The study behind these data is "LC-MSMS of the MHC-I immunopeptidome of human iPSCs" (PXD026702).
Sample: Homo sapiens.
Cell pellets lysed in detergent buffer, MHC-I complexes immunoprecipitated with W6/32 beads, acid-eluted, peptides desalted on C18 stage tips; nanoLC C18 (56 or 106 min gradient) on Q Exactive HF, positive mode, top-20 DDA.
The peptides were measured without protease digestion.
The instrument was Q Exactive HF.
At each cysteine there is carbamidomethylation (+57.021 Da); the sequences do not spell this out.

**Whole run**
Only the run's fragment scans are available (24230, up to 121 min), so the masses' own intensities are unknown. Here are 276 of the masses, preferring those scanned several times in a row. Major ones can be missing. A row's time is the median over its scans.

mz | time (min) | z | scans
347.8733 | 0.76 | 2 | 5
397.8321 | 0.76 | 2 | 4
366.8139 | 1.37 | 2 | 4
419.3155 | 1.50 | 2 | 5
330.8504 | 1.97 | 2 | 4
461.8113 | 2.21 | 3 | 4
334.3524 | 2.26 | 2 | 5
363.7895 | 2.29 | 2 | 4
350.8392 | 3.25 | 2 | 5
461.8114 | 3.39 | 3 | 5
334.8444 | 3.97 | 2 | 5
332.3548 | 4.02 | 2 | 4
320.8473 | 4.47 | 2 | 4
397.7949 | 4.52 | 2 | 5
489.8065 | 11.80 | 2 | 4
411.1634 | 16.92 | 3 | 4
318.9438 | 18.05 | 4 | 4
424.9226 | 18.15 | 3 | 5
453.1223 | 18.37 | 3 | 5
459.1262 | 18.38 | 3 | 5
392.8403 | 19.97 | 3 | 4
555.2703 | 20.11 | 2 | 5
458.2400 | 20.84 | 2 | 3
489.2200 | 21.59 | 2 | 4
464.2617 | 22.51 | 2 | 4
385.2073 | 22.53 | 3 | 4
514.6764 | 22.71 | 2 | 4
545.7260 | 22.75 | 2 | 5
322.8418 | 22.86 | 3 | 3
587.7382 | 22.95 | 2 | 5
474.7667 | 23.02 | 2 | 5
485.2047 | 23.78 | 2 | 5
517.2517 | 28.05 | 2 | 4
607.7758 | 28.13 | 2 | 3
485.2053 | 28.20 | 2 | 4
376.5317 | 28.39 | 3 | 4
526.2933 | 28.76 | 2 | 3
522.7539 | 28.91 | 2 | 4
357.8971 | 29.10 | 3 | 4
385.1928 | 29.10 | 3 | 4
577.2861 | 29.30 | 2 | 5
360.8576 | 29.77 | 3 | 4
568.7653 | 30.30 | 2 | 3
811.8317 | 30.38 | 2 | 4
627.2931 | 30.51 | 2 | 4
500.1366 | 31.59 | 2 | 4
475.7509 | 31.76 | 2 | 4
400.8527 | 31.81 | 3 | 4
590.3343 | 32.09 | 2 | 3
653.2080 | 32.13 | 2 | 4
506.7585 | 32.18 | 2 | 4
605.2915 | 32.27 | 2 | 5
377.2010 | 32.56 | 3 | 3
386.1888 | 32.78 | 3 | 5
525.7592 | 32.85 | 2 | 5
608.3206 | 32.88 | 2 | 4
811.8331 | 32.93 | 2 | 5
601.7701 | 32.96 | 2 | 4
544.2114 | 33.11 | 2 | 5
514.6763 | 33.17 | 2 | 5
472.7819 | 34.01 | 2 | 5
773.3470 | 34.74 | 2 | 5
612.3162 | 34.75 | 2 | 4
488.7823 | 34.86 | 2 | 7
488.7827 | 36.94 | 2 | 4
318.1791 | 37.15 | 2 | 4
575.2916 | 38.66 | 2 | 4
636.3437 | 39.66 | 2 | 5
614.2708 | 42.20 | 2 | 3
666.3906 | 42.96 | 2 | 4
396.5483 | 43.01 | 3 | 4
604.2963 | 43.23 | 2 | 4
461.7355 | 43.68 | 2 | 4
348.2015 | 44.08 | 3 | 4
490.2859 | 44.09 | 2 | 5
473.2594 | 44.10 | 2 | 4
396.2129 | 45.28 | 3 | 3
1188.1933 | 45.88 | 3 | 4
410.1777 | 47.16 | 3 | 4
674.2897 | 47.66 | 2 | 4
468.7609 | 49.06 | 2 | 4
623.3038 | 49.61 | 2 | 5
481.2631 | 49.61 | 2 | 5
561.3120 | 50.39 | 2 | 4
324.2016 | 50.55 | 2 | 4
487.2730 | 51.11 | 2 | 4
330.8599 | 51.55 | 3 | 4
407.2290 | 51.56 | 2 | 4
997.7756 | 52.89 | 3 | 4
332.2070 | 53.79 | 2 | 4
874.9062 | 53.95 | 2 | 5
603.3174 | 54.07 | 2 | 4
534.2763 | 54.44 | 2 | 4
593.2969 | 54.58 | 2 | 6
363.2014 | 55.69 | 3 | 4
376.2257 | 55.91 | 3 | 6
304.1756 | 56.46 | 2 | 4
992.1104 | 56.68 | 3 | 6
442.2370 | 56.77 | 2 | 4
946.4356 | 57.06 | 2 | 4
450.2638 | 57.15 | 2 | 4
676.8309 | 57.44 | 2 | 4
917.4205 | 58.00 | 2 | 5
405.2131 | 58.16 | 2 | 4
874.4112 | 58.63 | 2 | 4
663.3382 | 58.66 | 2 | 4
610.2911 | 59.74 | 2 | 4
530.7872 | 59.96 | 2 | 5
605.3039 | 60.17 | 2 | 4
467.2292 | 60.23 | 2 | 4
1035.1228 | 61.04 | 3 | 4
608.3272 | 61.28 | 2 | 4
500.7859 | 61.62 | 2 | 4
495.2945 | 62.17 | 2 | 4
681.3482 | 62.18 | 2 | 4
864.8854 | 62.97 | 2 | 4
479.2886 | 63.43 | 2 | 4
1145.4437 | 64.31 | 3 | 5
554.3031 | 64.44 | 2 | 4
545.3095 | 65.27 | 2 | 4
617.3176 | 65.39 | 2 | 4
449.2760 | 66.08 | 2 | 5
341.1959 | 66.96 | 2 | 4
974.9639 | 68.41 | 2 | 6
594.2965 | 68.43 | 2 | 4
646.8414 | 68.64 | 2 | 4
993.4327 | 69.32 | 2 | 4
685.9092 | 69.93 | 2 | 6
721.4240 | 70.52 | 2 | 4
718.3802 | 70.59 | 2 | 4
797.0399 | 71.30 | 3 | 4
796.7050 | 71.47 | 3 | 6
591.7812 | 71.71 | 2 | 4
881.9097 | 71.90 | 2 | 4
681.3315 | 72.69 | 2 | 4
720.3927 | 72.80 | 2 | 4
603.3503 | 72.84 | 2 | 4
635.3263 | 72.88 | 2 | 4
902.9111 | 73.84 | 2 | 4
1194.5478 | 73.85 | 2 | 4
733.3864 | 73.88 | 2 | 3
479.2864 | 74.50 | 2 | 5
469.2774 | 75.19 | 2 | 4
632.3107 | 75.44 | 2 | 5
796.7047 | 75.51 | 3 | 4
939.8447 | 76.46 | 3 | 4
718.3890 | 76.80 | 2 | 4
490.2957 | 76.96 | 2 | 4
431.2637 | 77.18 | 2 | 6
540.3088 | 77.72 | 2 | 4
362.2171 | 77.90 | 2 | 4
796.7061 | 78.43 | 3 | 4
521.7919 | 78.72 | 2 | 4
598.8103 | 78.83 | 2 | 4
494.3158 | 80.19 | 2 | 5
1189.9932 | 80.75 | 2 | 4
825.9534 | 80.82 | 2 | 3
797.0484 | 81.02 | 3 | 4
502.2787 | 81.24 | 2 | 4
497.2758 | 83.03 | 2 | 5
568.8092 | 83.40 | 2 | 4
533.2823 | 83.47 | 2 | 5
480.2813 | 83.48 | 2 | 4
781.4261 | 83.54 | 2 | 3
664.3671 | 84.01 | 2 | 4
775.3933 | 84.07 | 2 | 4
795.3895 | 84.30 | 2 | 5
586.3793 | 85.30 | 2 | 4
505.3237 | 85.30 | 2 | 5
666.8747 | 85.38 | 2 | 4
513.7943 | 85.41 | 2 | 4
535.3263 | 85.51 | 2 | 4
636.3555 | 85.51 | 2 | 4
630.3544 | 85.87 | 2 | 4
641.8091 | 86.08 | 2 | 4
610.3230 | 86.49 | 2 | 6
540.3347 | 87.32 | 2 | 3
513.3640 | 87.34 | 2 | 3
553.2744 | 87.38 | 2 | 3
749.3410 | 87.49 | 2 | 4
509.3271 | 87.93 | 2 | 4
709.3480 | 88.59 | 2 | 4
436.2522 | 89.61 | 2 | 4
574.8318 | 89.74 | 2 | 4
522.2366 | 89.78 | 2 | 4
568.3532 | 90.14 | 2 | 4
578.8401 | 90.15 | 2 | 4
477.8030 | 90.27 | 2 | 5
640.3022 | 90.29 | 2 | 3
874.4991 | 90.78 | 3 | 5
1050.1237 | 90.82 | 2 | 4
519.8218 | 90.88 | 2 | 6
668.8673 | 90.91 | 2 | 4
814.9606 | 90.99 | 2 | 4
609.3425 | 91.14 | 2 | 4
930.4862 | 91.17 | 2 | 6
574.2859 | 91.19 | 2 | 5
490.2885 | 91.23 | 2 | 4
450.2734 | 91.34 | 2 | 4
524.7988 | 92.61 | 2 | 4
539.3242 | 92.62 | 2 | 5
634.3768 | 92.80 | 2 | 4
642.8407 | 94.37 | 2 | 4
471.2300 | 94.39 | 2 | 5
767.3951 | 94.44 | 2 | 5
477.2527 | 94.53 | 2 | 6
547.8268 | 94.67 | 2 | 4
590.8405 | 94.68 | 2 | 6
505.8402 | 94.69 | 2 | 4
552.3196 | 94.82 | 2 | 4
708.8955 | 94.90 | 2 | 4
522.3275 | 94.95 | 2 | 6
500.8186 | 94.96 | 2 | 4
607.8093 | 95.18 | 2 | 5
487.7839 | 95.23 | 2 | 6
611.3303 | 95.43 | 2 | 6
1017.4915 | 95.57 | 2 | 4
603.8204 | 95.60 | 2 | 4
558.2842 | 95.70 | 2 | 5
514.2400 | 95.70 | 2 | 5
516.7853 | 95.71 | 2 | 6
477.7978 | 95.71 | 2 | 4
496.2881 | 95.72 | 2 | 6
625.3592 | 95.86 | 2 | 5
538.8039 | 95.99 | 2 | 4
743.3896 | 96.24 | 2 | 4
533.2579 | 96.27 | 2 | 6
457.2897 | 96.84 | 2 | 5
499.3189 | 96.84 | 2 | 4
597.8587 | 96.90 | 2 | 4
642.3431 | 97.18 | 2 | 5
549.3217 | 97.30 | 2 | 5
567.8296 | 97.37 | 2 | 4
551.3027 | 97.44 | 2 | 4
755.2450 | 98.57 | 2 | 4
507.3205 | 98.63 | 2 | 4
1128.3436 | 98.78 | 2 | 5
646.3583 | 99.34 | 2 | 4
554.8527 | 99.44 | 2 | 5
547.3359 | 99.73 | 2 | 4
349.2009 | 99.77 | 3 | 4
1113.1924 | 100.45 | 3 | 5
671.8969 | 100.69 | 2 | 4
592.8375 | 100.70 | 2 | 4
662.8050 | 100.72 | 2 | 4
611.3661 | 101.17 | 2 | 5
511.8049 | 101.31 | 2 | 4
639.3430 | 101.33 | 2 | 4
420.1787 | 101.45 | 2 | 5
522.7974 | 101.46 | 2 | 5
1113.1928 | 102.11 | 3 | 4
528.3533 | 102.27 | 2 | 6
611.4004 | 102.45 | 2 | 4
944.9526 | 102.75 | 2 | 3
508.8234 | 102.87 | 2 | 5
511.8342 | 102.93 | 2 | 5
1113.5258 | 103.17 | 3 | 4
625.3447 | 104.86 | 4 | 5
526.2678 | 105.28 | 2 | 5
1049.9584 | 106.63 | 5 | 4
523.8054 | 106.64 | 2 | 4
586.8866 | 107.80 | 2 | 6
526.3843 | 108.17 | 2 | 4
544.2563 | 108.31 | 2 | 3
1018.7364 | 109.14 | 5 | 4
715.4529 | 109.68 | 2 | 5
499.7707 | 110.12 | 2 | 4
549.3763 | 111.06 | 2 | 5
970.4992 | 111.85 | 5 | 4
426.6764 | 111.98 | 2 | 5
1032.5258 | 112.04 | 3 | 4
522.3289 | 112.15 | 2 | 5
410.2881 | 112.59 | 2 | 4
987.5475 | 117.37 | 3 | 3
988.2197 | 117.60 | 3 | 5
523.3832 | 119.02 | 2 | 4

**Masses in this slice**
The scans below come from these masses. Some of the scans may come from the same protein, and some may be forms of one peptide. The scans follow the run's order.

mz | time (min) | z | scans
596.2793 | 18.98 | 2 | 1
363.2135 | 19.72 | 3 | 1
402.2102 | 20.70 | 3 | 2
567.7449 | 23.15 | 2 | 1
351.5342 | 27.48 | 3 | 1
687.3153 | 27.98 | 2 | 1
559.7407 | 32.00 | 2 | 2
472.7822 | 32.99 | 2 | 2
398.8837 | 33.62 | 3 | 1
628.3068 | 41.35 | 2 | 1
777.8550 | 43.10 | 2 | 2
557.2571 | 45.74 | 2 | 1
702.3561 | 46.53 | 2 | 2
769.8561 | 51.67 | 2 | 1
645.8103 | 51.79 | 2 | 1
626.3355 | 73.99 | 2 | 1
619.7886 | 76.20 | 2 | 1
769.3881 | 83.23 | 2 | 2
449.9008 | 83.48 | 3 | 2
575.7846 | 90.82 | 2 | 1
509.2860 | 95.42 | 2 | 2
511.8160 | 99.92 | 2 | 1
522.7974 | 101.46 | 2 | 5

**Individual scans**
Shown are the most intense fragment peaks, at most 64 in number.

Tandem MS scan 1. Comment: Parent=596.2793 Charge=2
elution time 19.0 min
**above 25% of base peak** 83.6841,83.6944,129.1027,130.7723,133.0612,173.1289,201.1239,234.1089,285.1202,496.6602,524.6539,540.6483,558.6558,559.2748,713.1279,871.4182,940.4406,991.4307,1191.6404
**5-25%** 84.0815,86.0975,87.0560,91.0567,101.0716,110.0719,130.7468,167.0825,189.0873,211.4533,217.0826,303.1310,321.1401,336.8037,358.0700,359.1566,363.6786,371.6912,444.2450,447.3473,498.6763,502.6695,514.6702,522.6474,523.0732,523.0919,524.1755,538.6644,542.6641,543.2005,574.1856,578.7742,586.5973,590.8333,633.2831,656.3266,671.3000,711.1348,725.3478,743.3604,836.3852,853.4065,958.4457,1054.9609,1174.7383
Explained peaks: y1 +N = 133.06 | y2 +T = 234.11 | y3 +S = 321.14 | y6 +PSQ = 633.28 | y9 +KDD = 991.43 | b2 +SL = 201.12 | b4 +KD = 444.25 | b5 +D = 559.27 | b6 +P = 656.33 | b7 +S = 743.36 | b8 +Q = 871.42 | b9 +S = 958.45 | y2-NH3 = 217.08 | y3-H2O = 303.13 | b7-H2O = 725.35 | b8-H2O = 853.41 | b9-H2O = 940.44 | a2 = 173.13 | internal-KDD = 359.16 | imm K-NH3 = 84.08 | imm L/I = 86.10 | imm N = 87.06 | imm Q = 101.07
Proposed peptide: SLKDDPSQSTN
Estimated probability: 0.99

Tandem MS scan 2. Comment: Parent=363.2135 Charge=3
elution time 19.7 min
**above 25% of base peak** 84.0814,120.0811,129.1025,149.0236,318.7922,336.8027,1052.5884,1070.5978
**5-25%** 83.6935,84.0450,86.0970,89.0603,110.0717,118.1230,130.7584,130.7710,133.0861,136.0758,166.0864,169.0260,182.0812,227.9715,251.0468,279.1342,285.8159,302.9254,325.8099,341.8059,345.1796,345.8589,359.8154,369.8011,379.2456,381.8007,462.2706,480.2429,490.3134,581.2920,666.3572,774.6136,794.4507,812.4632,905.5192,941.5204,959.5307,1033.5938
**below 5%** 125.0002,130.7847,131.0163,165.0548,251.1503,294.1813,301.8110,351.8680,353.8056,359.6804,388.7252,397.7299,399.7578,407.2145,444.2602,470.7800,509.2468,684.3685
Explained peaks: y1 +F = 166.09 | y2 +K = 294.18 | y4 +GE = 480.24 | y5 +T = 581.29 | y6(2+) +H = 359.68 | y8 +KI = 959.53 | b2(2+) +KK = 129.10 | b7 = 794.45 | b7(2+) = 397.73 | y7-H2O(2+) = 407.21 | y8-H2O = 941.52 | b4-NH3 = 490.31 | b7-H2O(2+) = 388.73 | b8-NH3 = 905.52 | internal-KIH = 379.25 | imm E-H2O = 84.05 | imm K-NH3 = 84.08 | imm L/I = 86.10 | imm H = 110.07 | imm F = 120.08
Proposed peptide: KKIHTGEKF
Estimated probability: 0.99

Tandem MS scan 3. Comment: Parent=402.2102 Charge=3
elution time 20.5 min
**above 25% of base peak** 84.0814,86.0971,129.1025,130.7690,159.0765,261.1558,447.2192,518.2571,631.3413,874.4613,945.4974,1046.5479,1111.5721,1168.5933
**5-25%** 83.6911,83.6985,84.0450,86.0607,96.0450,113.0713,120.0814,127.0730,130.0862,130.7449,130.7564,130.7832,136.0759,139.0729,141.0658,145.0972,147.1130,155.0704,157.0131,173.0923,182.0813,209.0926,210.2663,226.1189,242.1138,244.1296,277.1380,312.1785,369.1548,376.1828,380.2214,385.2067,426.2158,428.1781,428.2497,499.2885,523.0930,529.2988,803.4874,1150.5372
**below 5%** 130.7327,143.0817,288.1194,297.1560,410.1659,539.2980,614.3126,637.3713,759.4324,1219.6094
Explained peaks: y1 +K = 147.11 | y2 +N = 261.16 | y3 +D = 376.18 | y4 +A = 447.22 | y5 +A = 518.26 | y6 +I = 631.34 | y7 +K = 759.43 | y7(2+) = 380.22 | y8 +D = 874.46 | y9 +A = 945.50 | y10 +T = 1046.55 | b2 +GT = 159.08 | y1-H2O = 129.10 | y1-NH3 = 130.09 | y2-NH3 = 244.13 | y6-NH3 = 614.31 | b2-H2O = 141.07 | b3-H2O = 242.11 | b5-H2O = 428.18 | internal-AA = 143.08 | internal-TA-CO = 145.10 | internal-TA = 173.09 | internal-TAD = 288.12 | internal-ADKI = 428.25 | imm K-NH3 = 84.08 | imm L/I = 86.10
Proposed peptide: GTTADKIAADNK
Estimated probability: 0.99

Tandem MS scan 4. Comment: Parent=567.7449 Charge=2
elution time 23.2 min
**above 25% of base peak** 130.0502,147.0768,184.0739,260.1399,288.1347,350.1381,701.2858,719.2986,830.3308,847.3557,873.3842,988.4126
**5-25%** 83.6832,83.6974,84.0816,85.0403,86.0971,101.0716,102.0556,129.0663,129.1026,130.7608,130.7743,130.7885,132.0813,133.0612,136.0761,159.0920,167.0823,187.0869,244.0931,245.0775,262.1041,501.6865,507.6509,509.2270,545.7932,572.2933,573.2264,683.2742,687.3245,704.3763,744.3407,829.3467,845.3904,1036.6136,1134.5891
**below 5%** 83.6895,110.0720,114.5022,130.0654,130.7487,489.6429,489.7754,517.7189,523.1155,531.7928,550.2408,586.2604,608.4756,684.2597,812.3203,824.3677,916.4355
Explained peaks: y1 +Q = 147.08 | y2 +D = 262.10 | y6 = 719.30 | y7 +Q = 847.36 | b2 +TW = 288.13 | b4 +QR = 572.29 | b5 +D = 687.32 | b6 +G = 744.34 | b7 +E = 873.38 | b8 +D = 988.41 | y1-H2O = 129.07 | y1-NH3 = 130.05 | y2-H2O = 244.09 | y2-NH3 = 245.08 | y6-H2O = 701.29 | y7-H2O = 829.35 | y7-NH3 = 830.33 | a2 = 260.14 | a7 = 845.39 | imm Q = 101.07 | imm E = 102.06 | imm W = 159.09
Proposed peptide: TWQRDGEDQ
Estimated probability: 0.99

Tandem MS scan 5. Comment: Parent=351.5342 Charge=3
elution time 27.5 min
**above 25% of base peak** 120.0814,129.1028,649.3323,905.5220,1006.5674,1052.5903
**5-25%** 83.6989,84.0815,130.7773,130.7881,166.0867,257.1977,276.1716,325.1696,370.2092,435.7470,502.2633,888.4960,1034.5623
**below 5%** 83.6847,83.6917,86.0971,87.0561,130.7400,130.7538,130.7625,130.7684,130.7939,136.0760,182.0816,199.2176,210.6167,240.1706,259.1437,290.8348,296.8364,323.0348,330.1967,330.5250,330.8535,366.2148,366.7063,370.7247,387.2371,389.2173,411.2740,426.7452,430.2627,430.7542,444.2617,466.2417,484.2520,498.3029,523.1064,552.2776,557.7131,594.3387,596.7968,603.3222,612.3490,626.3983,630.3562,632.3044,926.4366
Explained peaks: y1 +F = 166.09 | y5 = 552.28 | y6 +P = 649.33 | y6(2+) = 325.17 | y7(2+) +K = 389.22 | y8 +K = 905.52 | b2 +FK = 276.17 | b7(2+) = 387.24 | b8(2+) +N = 444.26 | y6-NH3 = 632.30 | y8-NH3 = 888.50 | b2-NH3 = 259.14 | b8-NH3(2+) = 435.75 | precursor = 1052.59 | internal-KK = 257.20 | internal-KPGS = 370.21 | internal-KKPG = 411.27 | internal-PGSKN = 484.25 | imm K-NH3 = 84.08 | imm N = 87.06 | imm F = 120.08
Proposed peptide: FKKPGSKNF
Estimated probability: 0.99

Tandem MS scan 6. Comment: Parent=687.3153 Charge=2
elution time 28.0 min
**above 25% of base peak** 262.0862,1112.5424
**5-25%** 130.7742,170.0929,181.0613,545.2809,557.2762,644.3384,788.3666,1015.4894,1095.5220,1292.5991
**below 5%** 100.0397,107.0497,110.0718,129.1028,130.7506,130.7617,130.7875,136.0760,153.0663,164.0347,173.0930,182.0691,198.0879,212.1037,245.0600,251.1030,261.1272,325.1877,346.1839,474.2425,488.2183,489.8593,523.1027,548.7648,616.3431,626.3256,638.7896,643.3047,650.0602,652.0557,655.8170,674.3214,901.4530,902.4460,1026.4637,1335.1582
Explained peaks: y4 = 545.28 | y5 +E = 674.32 | y6 +N = 788.37 | y7 +L = 901.45 | y8 +N = 1015.49 | y9 +P = 1112.54 | b2 +NM[Oxidation] = 262.09 | y9-NH3 = 1095.52 | b2-CH4SO = 198.09 | b2-NH3 = 245.06 | internal-PN = 212.10 | internal-PNL = 325.19
Proposed peptide: NM[Oxidation]PNLNEEQRN-[Amidated]
Estimated probability: 0.99

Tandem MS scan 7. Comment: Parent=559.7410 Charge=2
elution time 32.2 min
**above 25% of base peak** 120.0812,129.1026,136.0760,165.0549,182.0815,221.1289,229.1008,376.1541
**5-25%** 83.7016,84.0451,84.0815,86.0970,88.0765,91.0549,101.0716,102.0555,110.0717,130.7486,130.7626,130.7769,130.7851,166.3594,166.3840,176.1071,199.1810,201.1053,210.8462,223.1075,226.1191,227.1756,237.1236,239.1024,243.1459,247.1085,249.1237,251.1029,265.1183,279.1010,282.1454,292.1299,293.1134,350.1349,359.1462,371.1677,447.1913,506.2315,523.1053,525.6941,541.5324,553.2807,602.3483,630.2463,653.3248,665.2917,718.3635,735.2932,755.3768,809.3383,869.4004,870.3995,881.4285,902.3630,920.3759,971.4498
Explained peaks: -
Proposed peptide: unknown

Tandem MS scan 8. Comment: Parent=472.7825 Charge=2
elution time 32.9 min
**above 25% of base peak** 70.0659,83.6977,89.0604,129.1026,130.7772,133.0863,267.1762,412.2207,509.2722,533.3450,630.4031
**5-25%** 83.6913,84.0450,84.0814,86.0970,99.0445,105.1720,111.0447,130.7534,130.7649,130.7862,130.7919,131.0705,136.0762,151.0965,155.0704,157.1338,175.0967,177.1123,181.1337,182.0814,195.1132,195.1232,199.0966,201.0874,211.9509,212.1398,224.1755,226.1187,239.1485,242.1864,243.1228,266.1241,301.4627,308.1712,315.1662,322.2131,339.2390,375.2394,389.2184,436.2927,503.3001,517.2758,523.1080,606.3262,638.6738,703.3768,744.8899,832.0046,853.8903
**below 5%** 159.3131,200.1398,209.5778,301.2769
Explained peaks: y3 +PQA = 315.17 | y4 +P = 412.22 | y5 +P = 509.27 | y6 +P = 606.33 | y7 +P = 703.38 | b2 +KL = 242.19 | b3 +P = 339.24 | b4 +P = 436.29 | b5 +P = 533.35 | b5(2+) = 267.18 | b6 +P = 630.40 | y2-NH3 = 201.09 | b2-H2O = 224.18 | b3-NH3 = 322.21 | internal-PPPP = 389.22 | internal-PPPPQ = 517.28 | imm P = 70.07 | imm Q-NH3 = 84.05 | imm K-NH3 = 84.08 | imm L/I = 86.10
Proposed peptide: KLPPPPPQA
Estimated probability: 0.99

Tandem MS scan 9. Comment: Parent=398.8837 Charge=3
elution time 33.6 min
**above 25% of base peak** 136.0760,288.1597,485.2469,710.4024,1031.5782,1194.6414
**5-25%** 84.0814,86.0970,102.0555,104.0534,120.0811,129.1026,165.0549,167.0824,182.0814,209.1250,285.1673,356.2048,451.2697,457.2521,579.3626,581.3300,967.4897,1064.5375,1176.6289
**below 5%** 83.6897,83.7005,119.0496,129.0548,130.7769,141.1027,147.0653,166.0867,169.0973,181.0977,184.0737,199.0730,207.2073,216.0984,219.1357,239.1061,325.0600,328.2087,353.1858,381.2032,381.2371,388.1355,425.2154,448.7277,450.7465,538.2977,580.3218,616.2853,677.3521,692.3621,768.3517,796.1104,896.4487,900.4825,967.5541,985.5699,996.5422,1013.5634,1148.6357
Explained peaks: y1 +Y = 182.08 | y3 +RL = 451.27 | y4 +K = 579.36 | y5 +M = 710.40 | b2 +RQ = 285.17 | b3 +A = 356.20 | b4 +E = 485.25 | b5 +M = 616.29 | b7 +KR = 900.48 | b7(2+) = 450.75 | b8 +L = 1013.56 | b8-NH3 = 996.54 | a3 = 328.21 | a4 = 457.25 | a8 = 985.57 | precursor = 1194.64 | imm K-NH3 = 84.08 | imm L/I = 86.10 | imm E = 102.06 | imm M = 104.05 | imm Y = 136.08
Proposed peptide: RQAEMKRLY
Estimated probability: 0.99

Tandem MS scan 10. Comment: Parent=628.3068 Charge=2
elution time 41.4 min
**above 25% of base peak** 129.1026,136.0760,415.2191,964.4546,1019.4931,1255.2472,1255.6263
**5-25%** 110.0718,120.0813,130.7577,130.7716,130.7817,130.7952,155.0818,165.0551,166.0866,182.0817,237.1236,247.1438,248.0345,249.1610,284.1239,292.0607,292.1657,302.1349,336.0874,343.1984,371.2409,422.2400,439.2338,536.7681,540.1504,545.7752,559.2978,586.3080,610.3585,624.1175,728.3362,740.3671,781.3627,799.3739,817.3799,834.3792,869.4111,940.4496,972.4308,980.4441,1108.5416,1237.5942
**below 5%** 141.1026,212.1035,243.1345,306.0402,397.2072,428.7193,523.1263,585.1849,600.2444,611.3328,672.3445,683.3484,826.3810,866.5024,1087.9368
Explained peaks: y1 +F = 166.09 | y2 +A = 237.12 | y4 +GK = 422.24 | y5 +H = 559.30 | y7 +EE = 817.38 | y8 +F = 964.45 | b2 +YK = 292.17 | b3 +F = 439.23 | b6 +EEH = 834.38 | b8 +GK = 1019.49 | b9(2+) +A = 545.78 | y7-H2O = 799.37 | b9-H2O(2+) = 536.77 | imm H = 110.07 | imm F = 120.08 | imm Y = 136.08
Proposed peptide: YKFEEHGKAF
Estimated probability: 0.99

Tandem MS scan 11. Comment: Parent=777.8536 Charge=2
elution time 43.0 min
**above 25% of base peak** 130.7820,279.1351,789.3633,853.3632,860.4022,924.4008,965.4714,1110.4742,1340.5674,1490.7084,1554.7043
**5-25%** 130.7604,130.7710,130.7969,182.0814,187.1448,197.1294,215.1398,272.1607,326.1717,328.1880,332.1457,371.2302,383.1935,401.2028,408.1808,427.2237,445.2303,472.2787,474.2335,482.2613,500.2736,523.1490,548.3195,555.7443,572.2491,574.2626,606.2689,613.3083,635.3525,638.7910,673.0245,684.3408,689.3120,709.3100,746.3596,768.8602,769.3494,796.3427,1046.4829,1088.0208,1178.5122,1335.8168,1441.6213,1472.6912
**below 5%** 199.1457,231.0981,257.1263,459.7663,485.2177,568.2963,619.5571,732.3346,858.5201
Explained peaks: y1 +Y = 182.08 | y3 +M[Oxidation]R = 485.22 | y4 +S = 572.25 | y5 +H = 709.31 | y6 +S = 796.34 | y7 +G = 853.36 | y8 +A = 924.40 | y9 +W = 1110.47 | y9(2+) = 555.74 | y10(2+) +T = 606.27 | y11 +E = 1340.57 | y12 +T = 1441.62 | b2 +LT = 215.14 | b4 +ET = 445.23 | y7-CH4SO = 789.36 | y8-CH4SO = 860.40 | y9-CH4SO = 1046.48 | b2-H2O = 197.13 | b3-H2O = 326.17 | b4-H2O = 427.22 | b6-H2O = 684.34 | a2 = 187.14 | precursor-NH3(2+) = 769.35 | precursor = 1554.70 | internal-TET = 332.15
Proposed peptide: LTETWAGSHSM[Oxidation]RY
Estimated probability: 0.99

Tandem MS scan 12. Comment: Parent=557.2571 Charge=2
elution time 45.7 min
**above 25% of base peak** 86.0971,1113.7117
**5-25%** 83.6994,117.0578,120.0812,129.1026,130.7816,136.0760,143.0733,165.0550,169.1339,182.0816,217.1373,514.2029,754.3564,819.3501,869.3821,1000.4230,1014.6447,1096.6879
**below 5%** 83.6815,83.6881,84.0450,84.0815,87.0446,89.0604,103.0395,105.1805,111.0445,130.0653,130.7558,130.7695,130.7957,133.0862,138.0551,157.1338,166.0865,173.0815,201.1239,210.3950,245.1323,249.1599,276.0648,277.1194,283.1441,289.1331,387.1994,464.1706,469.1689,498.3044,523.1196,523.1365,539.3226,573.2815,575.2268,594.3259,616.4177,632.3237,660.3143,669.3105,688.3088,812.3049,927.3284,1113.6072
Explained peaks: y1 +Y = 182.08 | y5 = 594.33 | y6 +C = 754.36 | y7 +D = 869.38 | y8 +M = 1000.42 | b2 +IM = 245.13 | b7 = 819.35 | a2 = 217.14 | imm K-NH3 = 84.08 | imm L/I = 86.10 | imm Y = 136.08
Proposed peptide: IMDCKGNLY
Estimated probability: 0.99

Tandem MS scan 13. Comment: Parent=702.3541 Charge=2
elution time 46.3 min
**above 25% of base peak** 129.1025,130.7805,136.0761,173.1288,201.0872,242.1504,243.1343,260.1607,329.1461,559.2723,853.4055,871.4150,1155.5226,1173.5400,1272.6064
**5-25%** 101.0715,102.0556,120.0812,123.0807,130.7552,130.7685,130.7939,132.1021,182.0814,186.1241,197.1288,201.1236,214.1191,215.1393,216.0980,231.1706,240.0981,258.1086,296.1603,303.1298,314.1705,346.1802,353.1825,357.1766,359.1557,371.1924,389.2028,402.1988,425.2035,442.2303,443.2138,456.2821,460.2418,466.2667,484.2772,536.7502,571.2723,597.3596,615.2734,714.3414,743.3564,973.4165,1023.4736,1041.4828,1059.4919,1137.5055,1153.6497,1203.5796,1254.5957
Compared with scan 1, the neutral mass is about 212.15 Da heavier. Recurring here: that scan's b2, b5, b7 and b8. Moved by the same mass: that scan's y9 to 1203.58 (y11 here).
Explained peaks: y1 +L = 132.10 | y2 +V = 231.17 | y11 = 1203.58 | b2 +SL = 201.12 | b5 +KDD = 559.27 | b7 +PS = 743.36 | b8 +Q = 871.42 | b10 +ST = 1059.49 | b11 +N = 1173.54 | b12 +V = 1272.61 | b8-H2O = 853.41 | b10-H2O = 1041.48 | b11-H2O = 1155.52 | b12-H2O = 1254.60 | a2 = 173.13 | internal-SQS = 303.13 | internal-KDD = 359.16 | internal-STNV = 402.20 | internal-PSQSTN = 615.27 | imm Q = 101.07
Proposed peptide: SLKDDPSQSTNVL
Estimated probability: 0.99

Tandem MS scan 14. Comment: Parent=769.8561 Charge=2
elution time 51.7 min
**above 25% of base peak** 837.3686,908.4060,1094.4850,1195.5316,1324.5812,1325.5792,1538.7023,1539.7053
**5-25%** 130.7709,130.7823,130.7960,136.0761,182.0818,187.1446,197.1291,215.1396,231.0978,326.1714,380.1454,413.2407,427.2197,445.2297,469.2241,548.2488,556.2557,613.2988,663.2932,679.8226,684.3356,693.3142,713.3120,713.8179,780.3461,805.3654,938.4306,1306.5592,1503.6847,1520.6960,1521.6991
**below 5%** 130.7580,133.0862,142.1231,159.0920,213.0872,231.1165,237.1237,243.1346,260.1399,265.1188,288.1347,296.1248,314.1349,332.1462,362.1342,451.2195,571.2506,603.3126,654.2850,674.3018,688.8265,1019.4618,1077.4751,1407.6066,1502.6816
Against scan 11, this peptide measures about 16.00 Da lighter. Recurring here: that scan's b2, b4 and y1. Shifted by that mass: scan 11's y3 to 469.22, y4 to 556.26, y5 to 693.31, y6 to 780.35, y7 to 837.37.
Explained peaks: y1 +Y = 182.08 | y3 +MR = 469.22 | y4 +S = 556.26 | y5 +H = 693.31 | y6 +S = 780.35 | y7 +G = 837.37 | y8 +A = 908.41 | y9 +W = 1094.49 | y10 +T = 1195.53 | y11 +E = 1324.58 | y12(2+) +T = 713.31 | b2 +LT = 215.14 | b4 +ET = 445.23 | y11-H2O = 1306.56 | y11-NH3(2+) = 654.29 | y12-H2O = 1407.61 | b2-H2O = 197.13 | b3-H2O = 326.17 | b4-H2O = 427.22 | b5-H2O = 613.30 | b6-H2O = 684.34 | a2 = 187.14 | precursor = 1538.70 | internal-TE-H2O = 213.09 | internal-TE = 231.10 | internal-TW-CO = 260.14 | internal-TW = 288.13 | internal-TET-H2O = 314.13 | internal-TET = 332.15 | imm Y = 136.08 | imm W = 159.09 | y11+i = 1325.58 | precursor+i = 1539.71
Proposed peptide: LTETWAGSHSMRY
Estimated probability: 0.99

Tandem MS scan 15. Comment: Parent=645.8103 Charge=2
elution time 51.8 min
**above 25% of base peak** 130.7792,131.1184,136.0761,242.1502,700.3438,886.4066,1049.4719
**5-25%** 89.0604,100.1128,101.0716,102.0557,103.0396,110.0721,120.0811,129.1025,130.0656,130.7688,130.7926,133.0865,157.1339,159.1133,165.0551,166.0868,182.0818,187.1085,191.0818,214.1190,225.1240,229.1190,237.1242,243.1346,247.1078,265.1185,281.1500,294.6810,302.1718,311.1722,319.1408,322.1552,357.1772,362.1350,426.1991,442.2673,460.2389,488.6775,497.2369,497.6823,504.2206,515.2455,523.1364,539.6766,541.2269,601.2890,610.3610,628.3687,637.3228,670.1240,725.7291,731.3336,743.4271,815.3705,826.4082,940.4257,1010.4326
Explained peaks: y1 +Y = 182.08 | y2 +H = 319.14 | y4 +NA = 504.22 | y6 +PV = 700.34 | y7 +D = 815.37 | y8 +A = 886.41 | y9 +Y = 1049.47 | b2 +LQ = 242.15 | b2-NH3 = 225.12 | internal-VN = 214.12 | internal-PVN = 311.17 | internal-DPVN = 426.20 | imm Q = 101.07 | imm H = 110.07 | imm Y = 136.08
Proposed peptide: LQYADPVNAHY
Estimated probability: 0.99

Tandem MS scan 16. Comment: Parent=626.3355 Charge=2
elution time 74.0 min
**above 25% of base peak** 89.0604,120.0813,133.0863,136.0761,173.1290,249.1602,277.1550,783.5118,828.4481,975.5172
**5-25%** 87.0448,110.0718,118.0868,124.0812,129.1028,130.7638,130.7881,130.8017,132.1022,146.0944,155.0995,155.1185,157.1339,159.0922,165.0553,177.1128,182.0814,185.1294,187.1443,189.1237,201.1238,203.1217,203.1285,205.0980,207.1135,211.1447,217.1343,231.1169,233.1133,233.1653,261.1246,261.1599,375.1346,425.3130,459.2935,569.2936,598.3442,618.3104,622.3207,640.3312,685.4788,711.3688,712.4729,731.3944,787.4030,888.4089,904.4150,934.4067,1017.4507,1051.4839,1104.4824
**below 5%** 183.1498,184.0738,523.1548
Explained peaks: y1 +V = 118.09 | y2 +A = 189.12 | y6 = 618.31 | y7 +L = 731.39 | y8 +P = 828.45 | y9 +F = 975.52 | b2 +YI = 277.16 | a2 = 249.16 | internal-PLDDK = 569.29 | internal-PLDDKA = 640.33 | imm F = 120.08 | imm Y = 136.08
Proposed peptide: YIFPLDDKAAV
Estimated probability: 0.99

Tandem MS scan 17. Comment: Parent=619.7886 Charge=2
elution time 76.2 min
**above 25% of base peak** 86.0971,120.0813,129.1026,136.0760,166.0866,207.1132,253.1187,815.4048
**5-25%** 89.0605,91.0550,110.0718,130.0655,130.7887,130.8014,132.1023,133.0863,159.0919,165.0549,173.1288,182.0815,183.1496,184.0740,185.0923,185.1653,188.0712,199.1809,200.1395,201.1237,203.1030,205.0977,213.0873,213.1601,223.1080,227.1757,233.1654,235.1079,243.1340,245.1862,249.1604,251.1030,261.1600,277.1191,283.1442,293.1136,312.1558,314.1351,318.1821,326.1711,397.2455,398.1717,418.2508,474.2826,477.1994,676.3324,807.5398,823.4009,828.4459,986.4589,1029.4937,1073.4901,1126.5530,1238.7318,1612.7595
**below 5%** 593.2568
Explained peaks: y1 +F = 166.09 | y2 +S = 253.12 | b2 +AK = 200.14 | b6 = 676.33 | b7 +F = 823.40 | b8 +Y = 986.46 | b9 +S = 1073.49 | y2-H2O = 235.11 | y3-H2O = 398.17 | internal-FAEE = 477.20 | imm F = 120.08 | imm Y = 136.08
Proposed peptide: AKFAEEFYSF
Estimated probability: 0.99

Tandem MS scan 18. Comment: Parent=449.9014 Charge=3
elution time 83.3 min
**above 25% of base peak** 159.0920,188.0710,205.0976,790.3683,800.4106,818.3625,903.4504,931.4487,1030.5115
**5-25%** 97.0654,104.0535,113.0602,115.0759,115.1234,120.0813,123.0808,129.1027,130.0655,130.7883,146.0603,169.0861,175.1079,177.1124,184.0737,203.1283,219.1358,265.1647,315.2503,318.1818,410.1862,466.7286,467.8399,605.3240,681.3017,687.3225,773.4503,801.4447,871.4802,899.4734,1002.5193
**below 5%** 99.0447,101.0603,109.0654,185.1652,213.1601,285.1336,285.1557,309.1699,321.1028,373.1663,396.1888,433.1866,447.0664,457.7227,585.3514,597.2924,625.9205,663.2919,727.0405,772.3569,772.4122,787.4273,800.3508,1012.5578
Explained peaks: y1 +W = 205.10 | y2 +L = 318.18 | b6 = 681.30 | b7 +H = 818.36 | b8 +L = 931.45 | b9 +V = 1030.51 | b6-H2O = 663.29 | b7-H2O = 800.35 | a7 = 790.37 | a8 = 903.45 | a9 = 1002.52 | internal-PDHSIH = 687.32 | imm M = 104.05 | imm W = 159.09
Proposed peptide: MPDHSIHLVLW
Estimated probability: 0.95

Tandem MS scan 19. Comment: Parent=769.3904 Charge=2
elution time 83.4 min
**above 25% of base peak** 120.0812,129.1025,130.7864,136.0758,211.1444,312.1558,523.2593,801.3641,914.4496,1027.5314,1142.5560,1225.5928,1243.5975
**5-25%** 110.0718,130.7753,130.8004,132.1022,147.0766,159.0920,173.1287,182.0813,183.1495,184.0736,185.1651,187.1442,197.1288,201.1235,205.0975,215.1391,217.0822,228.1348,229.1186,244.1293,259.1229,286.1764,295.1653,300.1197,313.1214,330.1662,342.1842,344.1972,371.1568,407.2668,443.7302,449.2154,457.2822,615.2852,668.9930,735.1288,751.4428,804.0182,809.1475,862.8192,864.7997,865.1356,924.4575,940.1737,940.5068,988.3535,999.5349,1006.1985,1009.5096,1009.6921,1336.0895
Explained peaks: y1 +Y = 182.08 | y2 +L = 295.17 | b5 = 615.29 | b6 +W = 801.36 | b7 +L = 914.45 | b8 +I = 1027.53 | b9 +D = 1142.56 | b10 +T = 1243.60 | b7-NH3(2+) = 449.22 | b10-H2O = 1225.59 | a8 = 999.53 | internal-TL-CO = 187.14 | internal-TL-H2O = 197.13 | internal-ID-CO = 201.12 | internal-TL = 215.14 | internal-TD = 217.08 | internal-ID = 229.12 | internal-IDT-H2O = 312.16 | internal-IDT = 330.17 | imm Y = 136.08 | imm W = 159.09
Proposed peptide: NTDRQWLIDTLY
Estimated probability: 0.90

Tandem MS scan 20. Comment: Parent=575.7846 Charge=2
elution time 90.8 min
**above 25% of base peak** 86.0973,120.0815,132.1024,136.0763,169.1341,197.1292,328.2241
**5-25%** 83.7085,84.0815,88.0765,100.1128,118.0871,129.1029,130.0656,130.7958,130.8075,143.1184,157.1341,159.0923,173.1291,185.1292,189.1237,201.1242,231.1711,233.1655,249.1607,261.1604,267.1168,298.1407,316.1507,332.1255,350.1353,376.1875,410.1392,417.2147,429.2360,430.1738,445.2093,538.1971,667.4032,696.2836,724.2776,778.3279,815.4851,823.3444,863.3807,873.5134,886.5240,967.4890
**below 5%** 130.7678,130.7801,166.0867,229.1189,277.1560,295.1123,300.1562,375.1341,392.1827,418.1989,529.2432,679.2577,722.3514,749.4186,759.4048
Explained peaks: y1 +I = 132.10 | y2 +V = 231.17 | y3 +P = 328.22 | b2 +YM = 295.11 | b3 +D = 410.14 | b4 +Q = 538.20 | b5 +W = 724.28 | b6 +V = 823.34 | a2 = 267.12 | a5 = 696.28 | internal-MDQ = 375.13 | internal-DQW = 430.17 | internal-DQWV = 529.24 | imm L/I = 86.10 | imm Y = 136.08 | imm W = 159.09
Proposed peptide: YMDQWVPVI
Estimated probability: 0.99

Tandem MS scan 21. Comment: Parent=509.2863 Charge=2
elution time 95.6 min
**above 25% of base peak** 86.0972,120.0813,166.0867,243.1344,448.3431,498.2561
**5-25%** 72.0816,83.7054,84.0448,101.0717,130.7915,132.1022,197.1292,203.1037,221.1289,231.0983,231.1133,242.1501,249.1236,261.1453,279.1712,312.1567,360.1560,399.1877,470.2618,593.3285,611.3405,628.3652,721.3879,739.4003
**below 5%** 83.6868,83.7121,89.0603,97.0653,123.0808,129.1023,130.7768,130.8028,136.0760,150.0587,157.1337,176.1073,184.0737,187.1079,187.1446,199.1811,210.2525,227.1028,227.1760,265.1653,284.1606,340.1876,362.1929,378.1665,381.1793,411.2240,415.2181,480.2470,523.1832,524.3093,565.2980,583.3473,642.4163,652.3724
Explained peaks: y1 +F = 166.09 | y2 +I = 279.17 | b3 +SPV = 284.16 | b4 +D = 399.19 | b5 +V = 498.26 | b6 +L = 611.34 | b7 +Q = 739.40 | b4-H2O = 381.18 | b5-H2O = 480.25 | b6-H2O = 593.33 | b7-H2O = 721.39 | a5 = 470.26 | a6 = 583.35 | internal-PV = 197.13 | internal-LQ = 242.15 | internal-PVD = 312.16 | internal-PVDV = 411.22 | internal-PVDVL = 524.31 | imm V = 72.08 | imm Q-NH3 = 84.04 | imm L/I = 86.10 | imm Q = 101.07 | imm F = 120.08
Proposed peptide: SPVDVLQIF
Estimated probability: 0.95

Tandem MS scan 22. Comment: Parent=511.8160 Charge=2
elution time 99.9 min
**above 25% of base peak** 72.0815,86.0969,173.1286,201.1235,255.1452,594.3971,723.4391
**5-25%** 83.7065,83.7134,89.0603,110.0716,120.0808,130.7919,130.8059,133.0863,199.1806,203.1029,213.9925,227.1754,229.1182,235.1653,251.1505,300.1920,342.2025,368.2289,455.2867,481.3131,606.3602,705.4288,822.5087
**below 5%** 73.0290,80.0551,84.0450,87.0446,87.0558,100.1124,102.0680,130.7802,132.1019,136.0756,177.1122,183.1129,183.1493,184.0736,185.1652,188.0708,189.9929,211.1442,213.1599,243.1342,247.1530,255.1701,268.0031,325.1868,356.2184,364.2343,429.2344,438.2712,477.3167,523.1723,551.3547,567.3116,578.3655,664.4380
Explained peaks: y2 +HV = 255.15 | y3 +L = 368.23 | y4 +I = 481.31 | y5 +I = 594.40 | y6 +E = 723.44 | y7 +V = 822.51 | b2 +SL = 201.12 | b3 +V = 300.19 | b4 +E = 429.23 | y6-H2O = 705.43 | b2-H2O = 183.11 | a2 = 173.13 | internal-LV-CO = 185.17 | internal-II-CO = 199.18 | internal-LV = 213.16 | internal-II = 227.18 | internal-VE = 229.12 | internal-EI = 243.13 | internal-LH = 251.15 | internal-LVE = 342.20 | internal-EII = 356.22 | internal-ILH = 364.23 | internal-LVEI = 455.29 | internal-IILH = 477.32 | imm V = 72.08 | imm E-H2O = 84.05 | imm L/I = 86.10 | imm H = 110.07
Proposed peptide: SLVEIILHV
Estimated probability: 0.99

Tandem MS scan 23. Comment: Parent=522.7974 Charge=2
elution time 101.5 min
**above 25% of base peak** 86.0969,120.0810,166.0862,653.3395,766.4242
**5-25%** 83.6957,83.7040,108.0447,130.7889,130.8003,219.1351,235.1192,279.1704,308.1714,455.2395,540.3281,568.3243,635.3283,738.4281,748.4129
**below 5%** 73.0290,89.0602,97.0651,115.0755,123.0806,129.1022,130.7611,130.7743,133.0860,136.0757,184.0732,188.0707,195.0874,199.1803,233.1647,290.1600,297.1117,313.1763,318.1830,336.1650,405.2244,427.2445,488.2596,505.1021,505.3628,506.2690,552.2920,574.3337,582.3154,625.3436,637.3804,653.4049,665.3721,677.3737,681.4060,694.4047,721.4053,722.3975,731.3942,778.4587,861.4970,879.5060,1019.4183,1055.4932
Explained peaks: y1 +F = 166.09 | y2 +L = 279.17 | b3 +TPH = 336.17 | b5 +GL = 506.27 | b6 +F = 653.34 | b7 +I = 766.42 | b8 +L = 879.51 | b5-H2O = 488.26 | b6-H2O = 635.33 | b7-H2O = 748.41 | b8-H2O = 861.50 | a3 = 308.17 | a6 = 625.34 | a7 = 738.43 | internal-HG = 195.09 | internal-PH = 235.12 | internal-GLF = 318.18 | internal-PHGL = 405.22 | internal-HGLF = 455.24 | internal-PHGLF = 552.29 | internal-PHGLFI = 665.37 | imm L/I = 86.10 | imm F = 120.08
Proposed peptide: TPHGLFILF
Estimated probability: 0.80
Runners-up: HPATVFILF [0.15]
More than one peptide fits the precursor and some of the fragments.

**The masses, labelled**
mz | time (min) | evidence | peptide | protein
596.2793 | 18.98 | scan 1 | SLKDDPSQSTN | spa of Staphylococcus aureus, a contaminant
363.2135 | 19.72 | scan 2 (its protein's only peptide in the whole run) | KKIHTGEKF | ZNF43 (rests on one peptide)
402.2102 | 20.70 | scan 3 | GTTADKIAADNK | spa of Staphylococcus aureus, a contaminant
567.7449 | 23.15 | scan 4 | TWQRDGEDQ | HLA-A (or a close relative)
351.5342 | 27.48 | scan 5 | FKKPGSKNF | PTBP3 (or a close relative)
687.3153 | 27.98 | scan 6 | NM[Oxidation]PNLNEEQRN-[Amidated] | spa of Staphylococcus aureus, a contaminant
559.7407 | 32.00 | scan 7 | unlabelled | -
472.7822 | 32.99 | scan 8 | KLPPPPPQA | KDM1A
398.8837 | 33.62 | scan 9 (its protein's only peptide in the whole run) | RQAEMKRLY | GEMIN8 (rests on one peptide)
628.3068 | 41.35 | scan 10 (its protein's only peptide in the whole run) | YKFEEHGKAF | ZNF107 (rests on one peptide)
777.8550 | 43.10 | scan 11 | LTETWAGSHSM[Oxidation]RY | HLA-B (or a close relative)
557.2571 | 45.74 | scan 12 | IMDCKGNLY | RCC2
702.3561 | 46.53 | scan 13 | SLKDDPSQSTNVL | spa of Staphylococcus aureus, a contaminant
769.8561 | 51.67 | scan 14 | LTETWAGSHSMRY | HLA-B (or a close relative)
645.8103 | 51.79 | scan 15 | LQYADPVNAHY | PTBP3
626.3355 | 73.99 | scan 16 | YIFPLDDKAAV | PARP4
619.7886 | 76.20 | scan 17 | AKFAEEFYSF | CDCA7L
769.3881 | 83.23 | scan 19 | NTDRQWLIDTLY | PSMD13
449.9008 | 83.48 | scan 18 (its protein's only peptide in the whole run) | MPDHSIHLVLW | FBXW2 (rests on one peptide)
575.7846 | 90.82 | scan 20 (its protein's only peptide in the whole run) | YMDQWVPVI | GADD45A (rests on one peptide)
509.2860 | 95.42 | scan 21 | SPVDVLQIF | PARP4
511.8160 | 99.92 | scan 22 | SLVEIILHV | PSMD13
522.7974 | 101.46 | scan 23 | TPHGLFILF (uncertain) | PTBP3, if the peptide is right

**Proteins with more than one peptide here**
- Scans 1, 3, 6 and 13: 4 peptides of Immunoglobulin G-binding protein A (spa, P38507, Staphylococcus aureus), a common contaminant. These scans cover residues 113-123, 128-140 and 431-442 of its 508 residues.
- Scans 5 and 15: 2 peptides of Polypyrimidine tract-binding protein 3 (PTBP3, O95758). These scans cover residues 224-234 and 459-467 of its 552 residues. 1 of the peptides could also come from a close relative. Scan 23 may belong here too.
- Scans 16 and 21: 2 peptides of Protein mono-ADP-ribosyltransferase PARP4 (PARP4, Q9UKK3). These scans cover residues 407-415 and 657-667 of its 1724 residues.
- Scans 19 and 22: 2 peptides of 26S proteasome non-ATPase regulatory subunit 13 (PSMD13, Q9UNM6). These scans cover residues 75-83 and 227-238 of its 376 residues.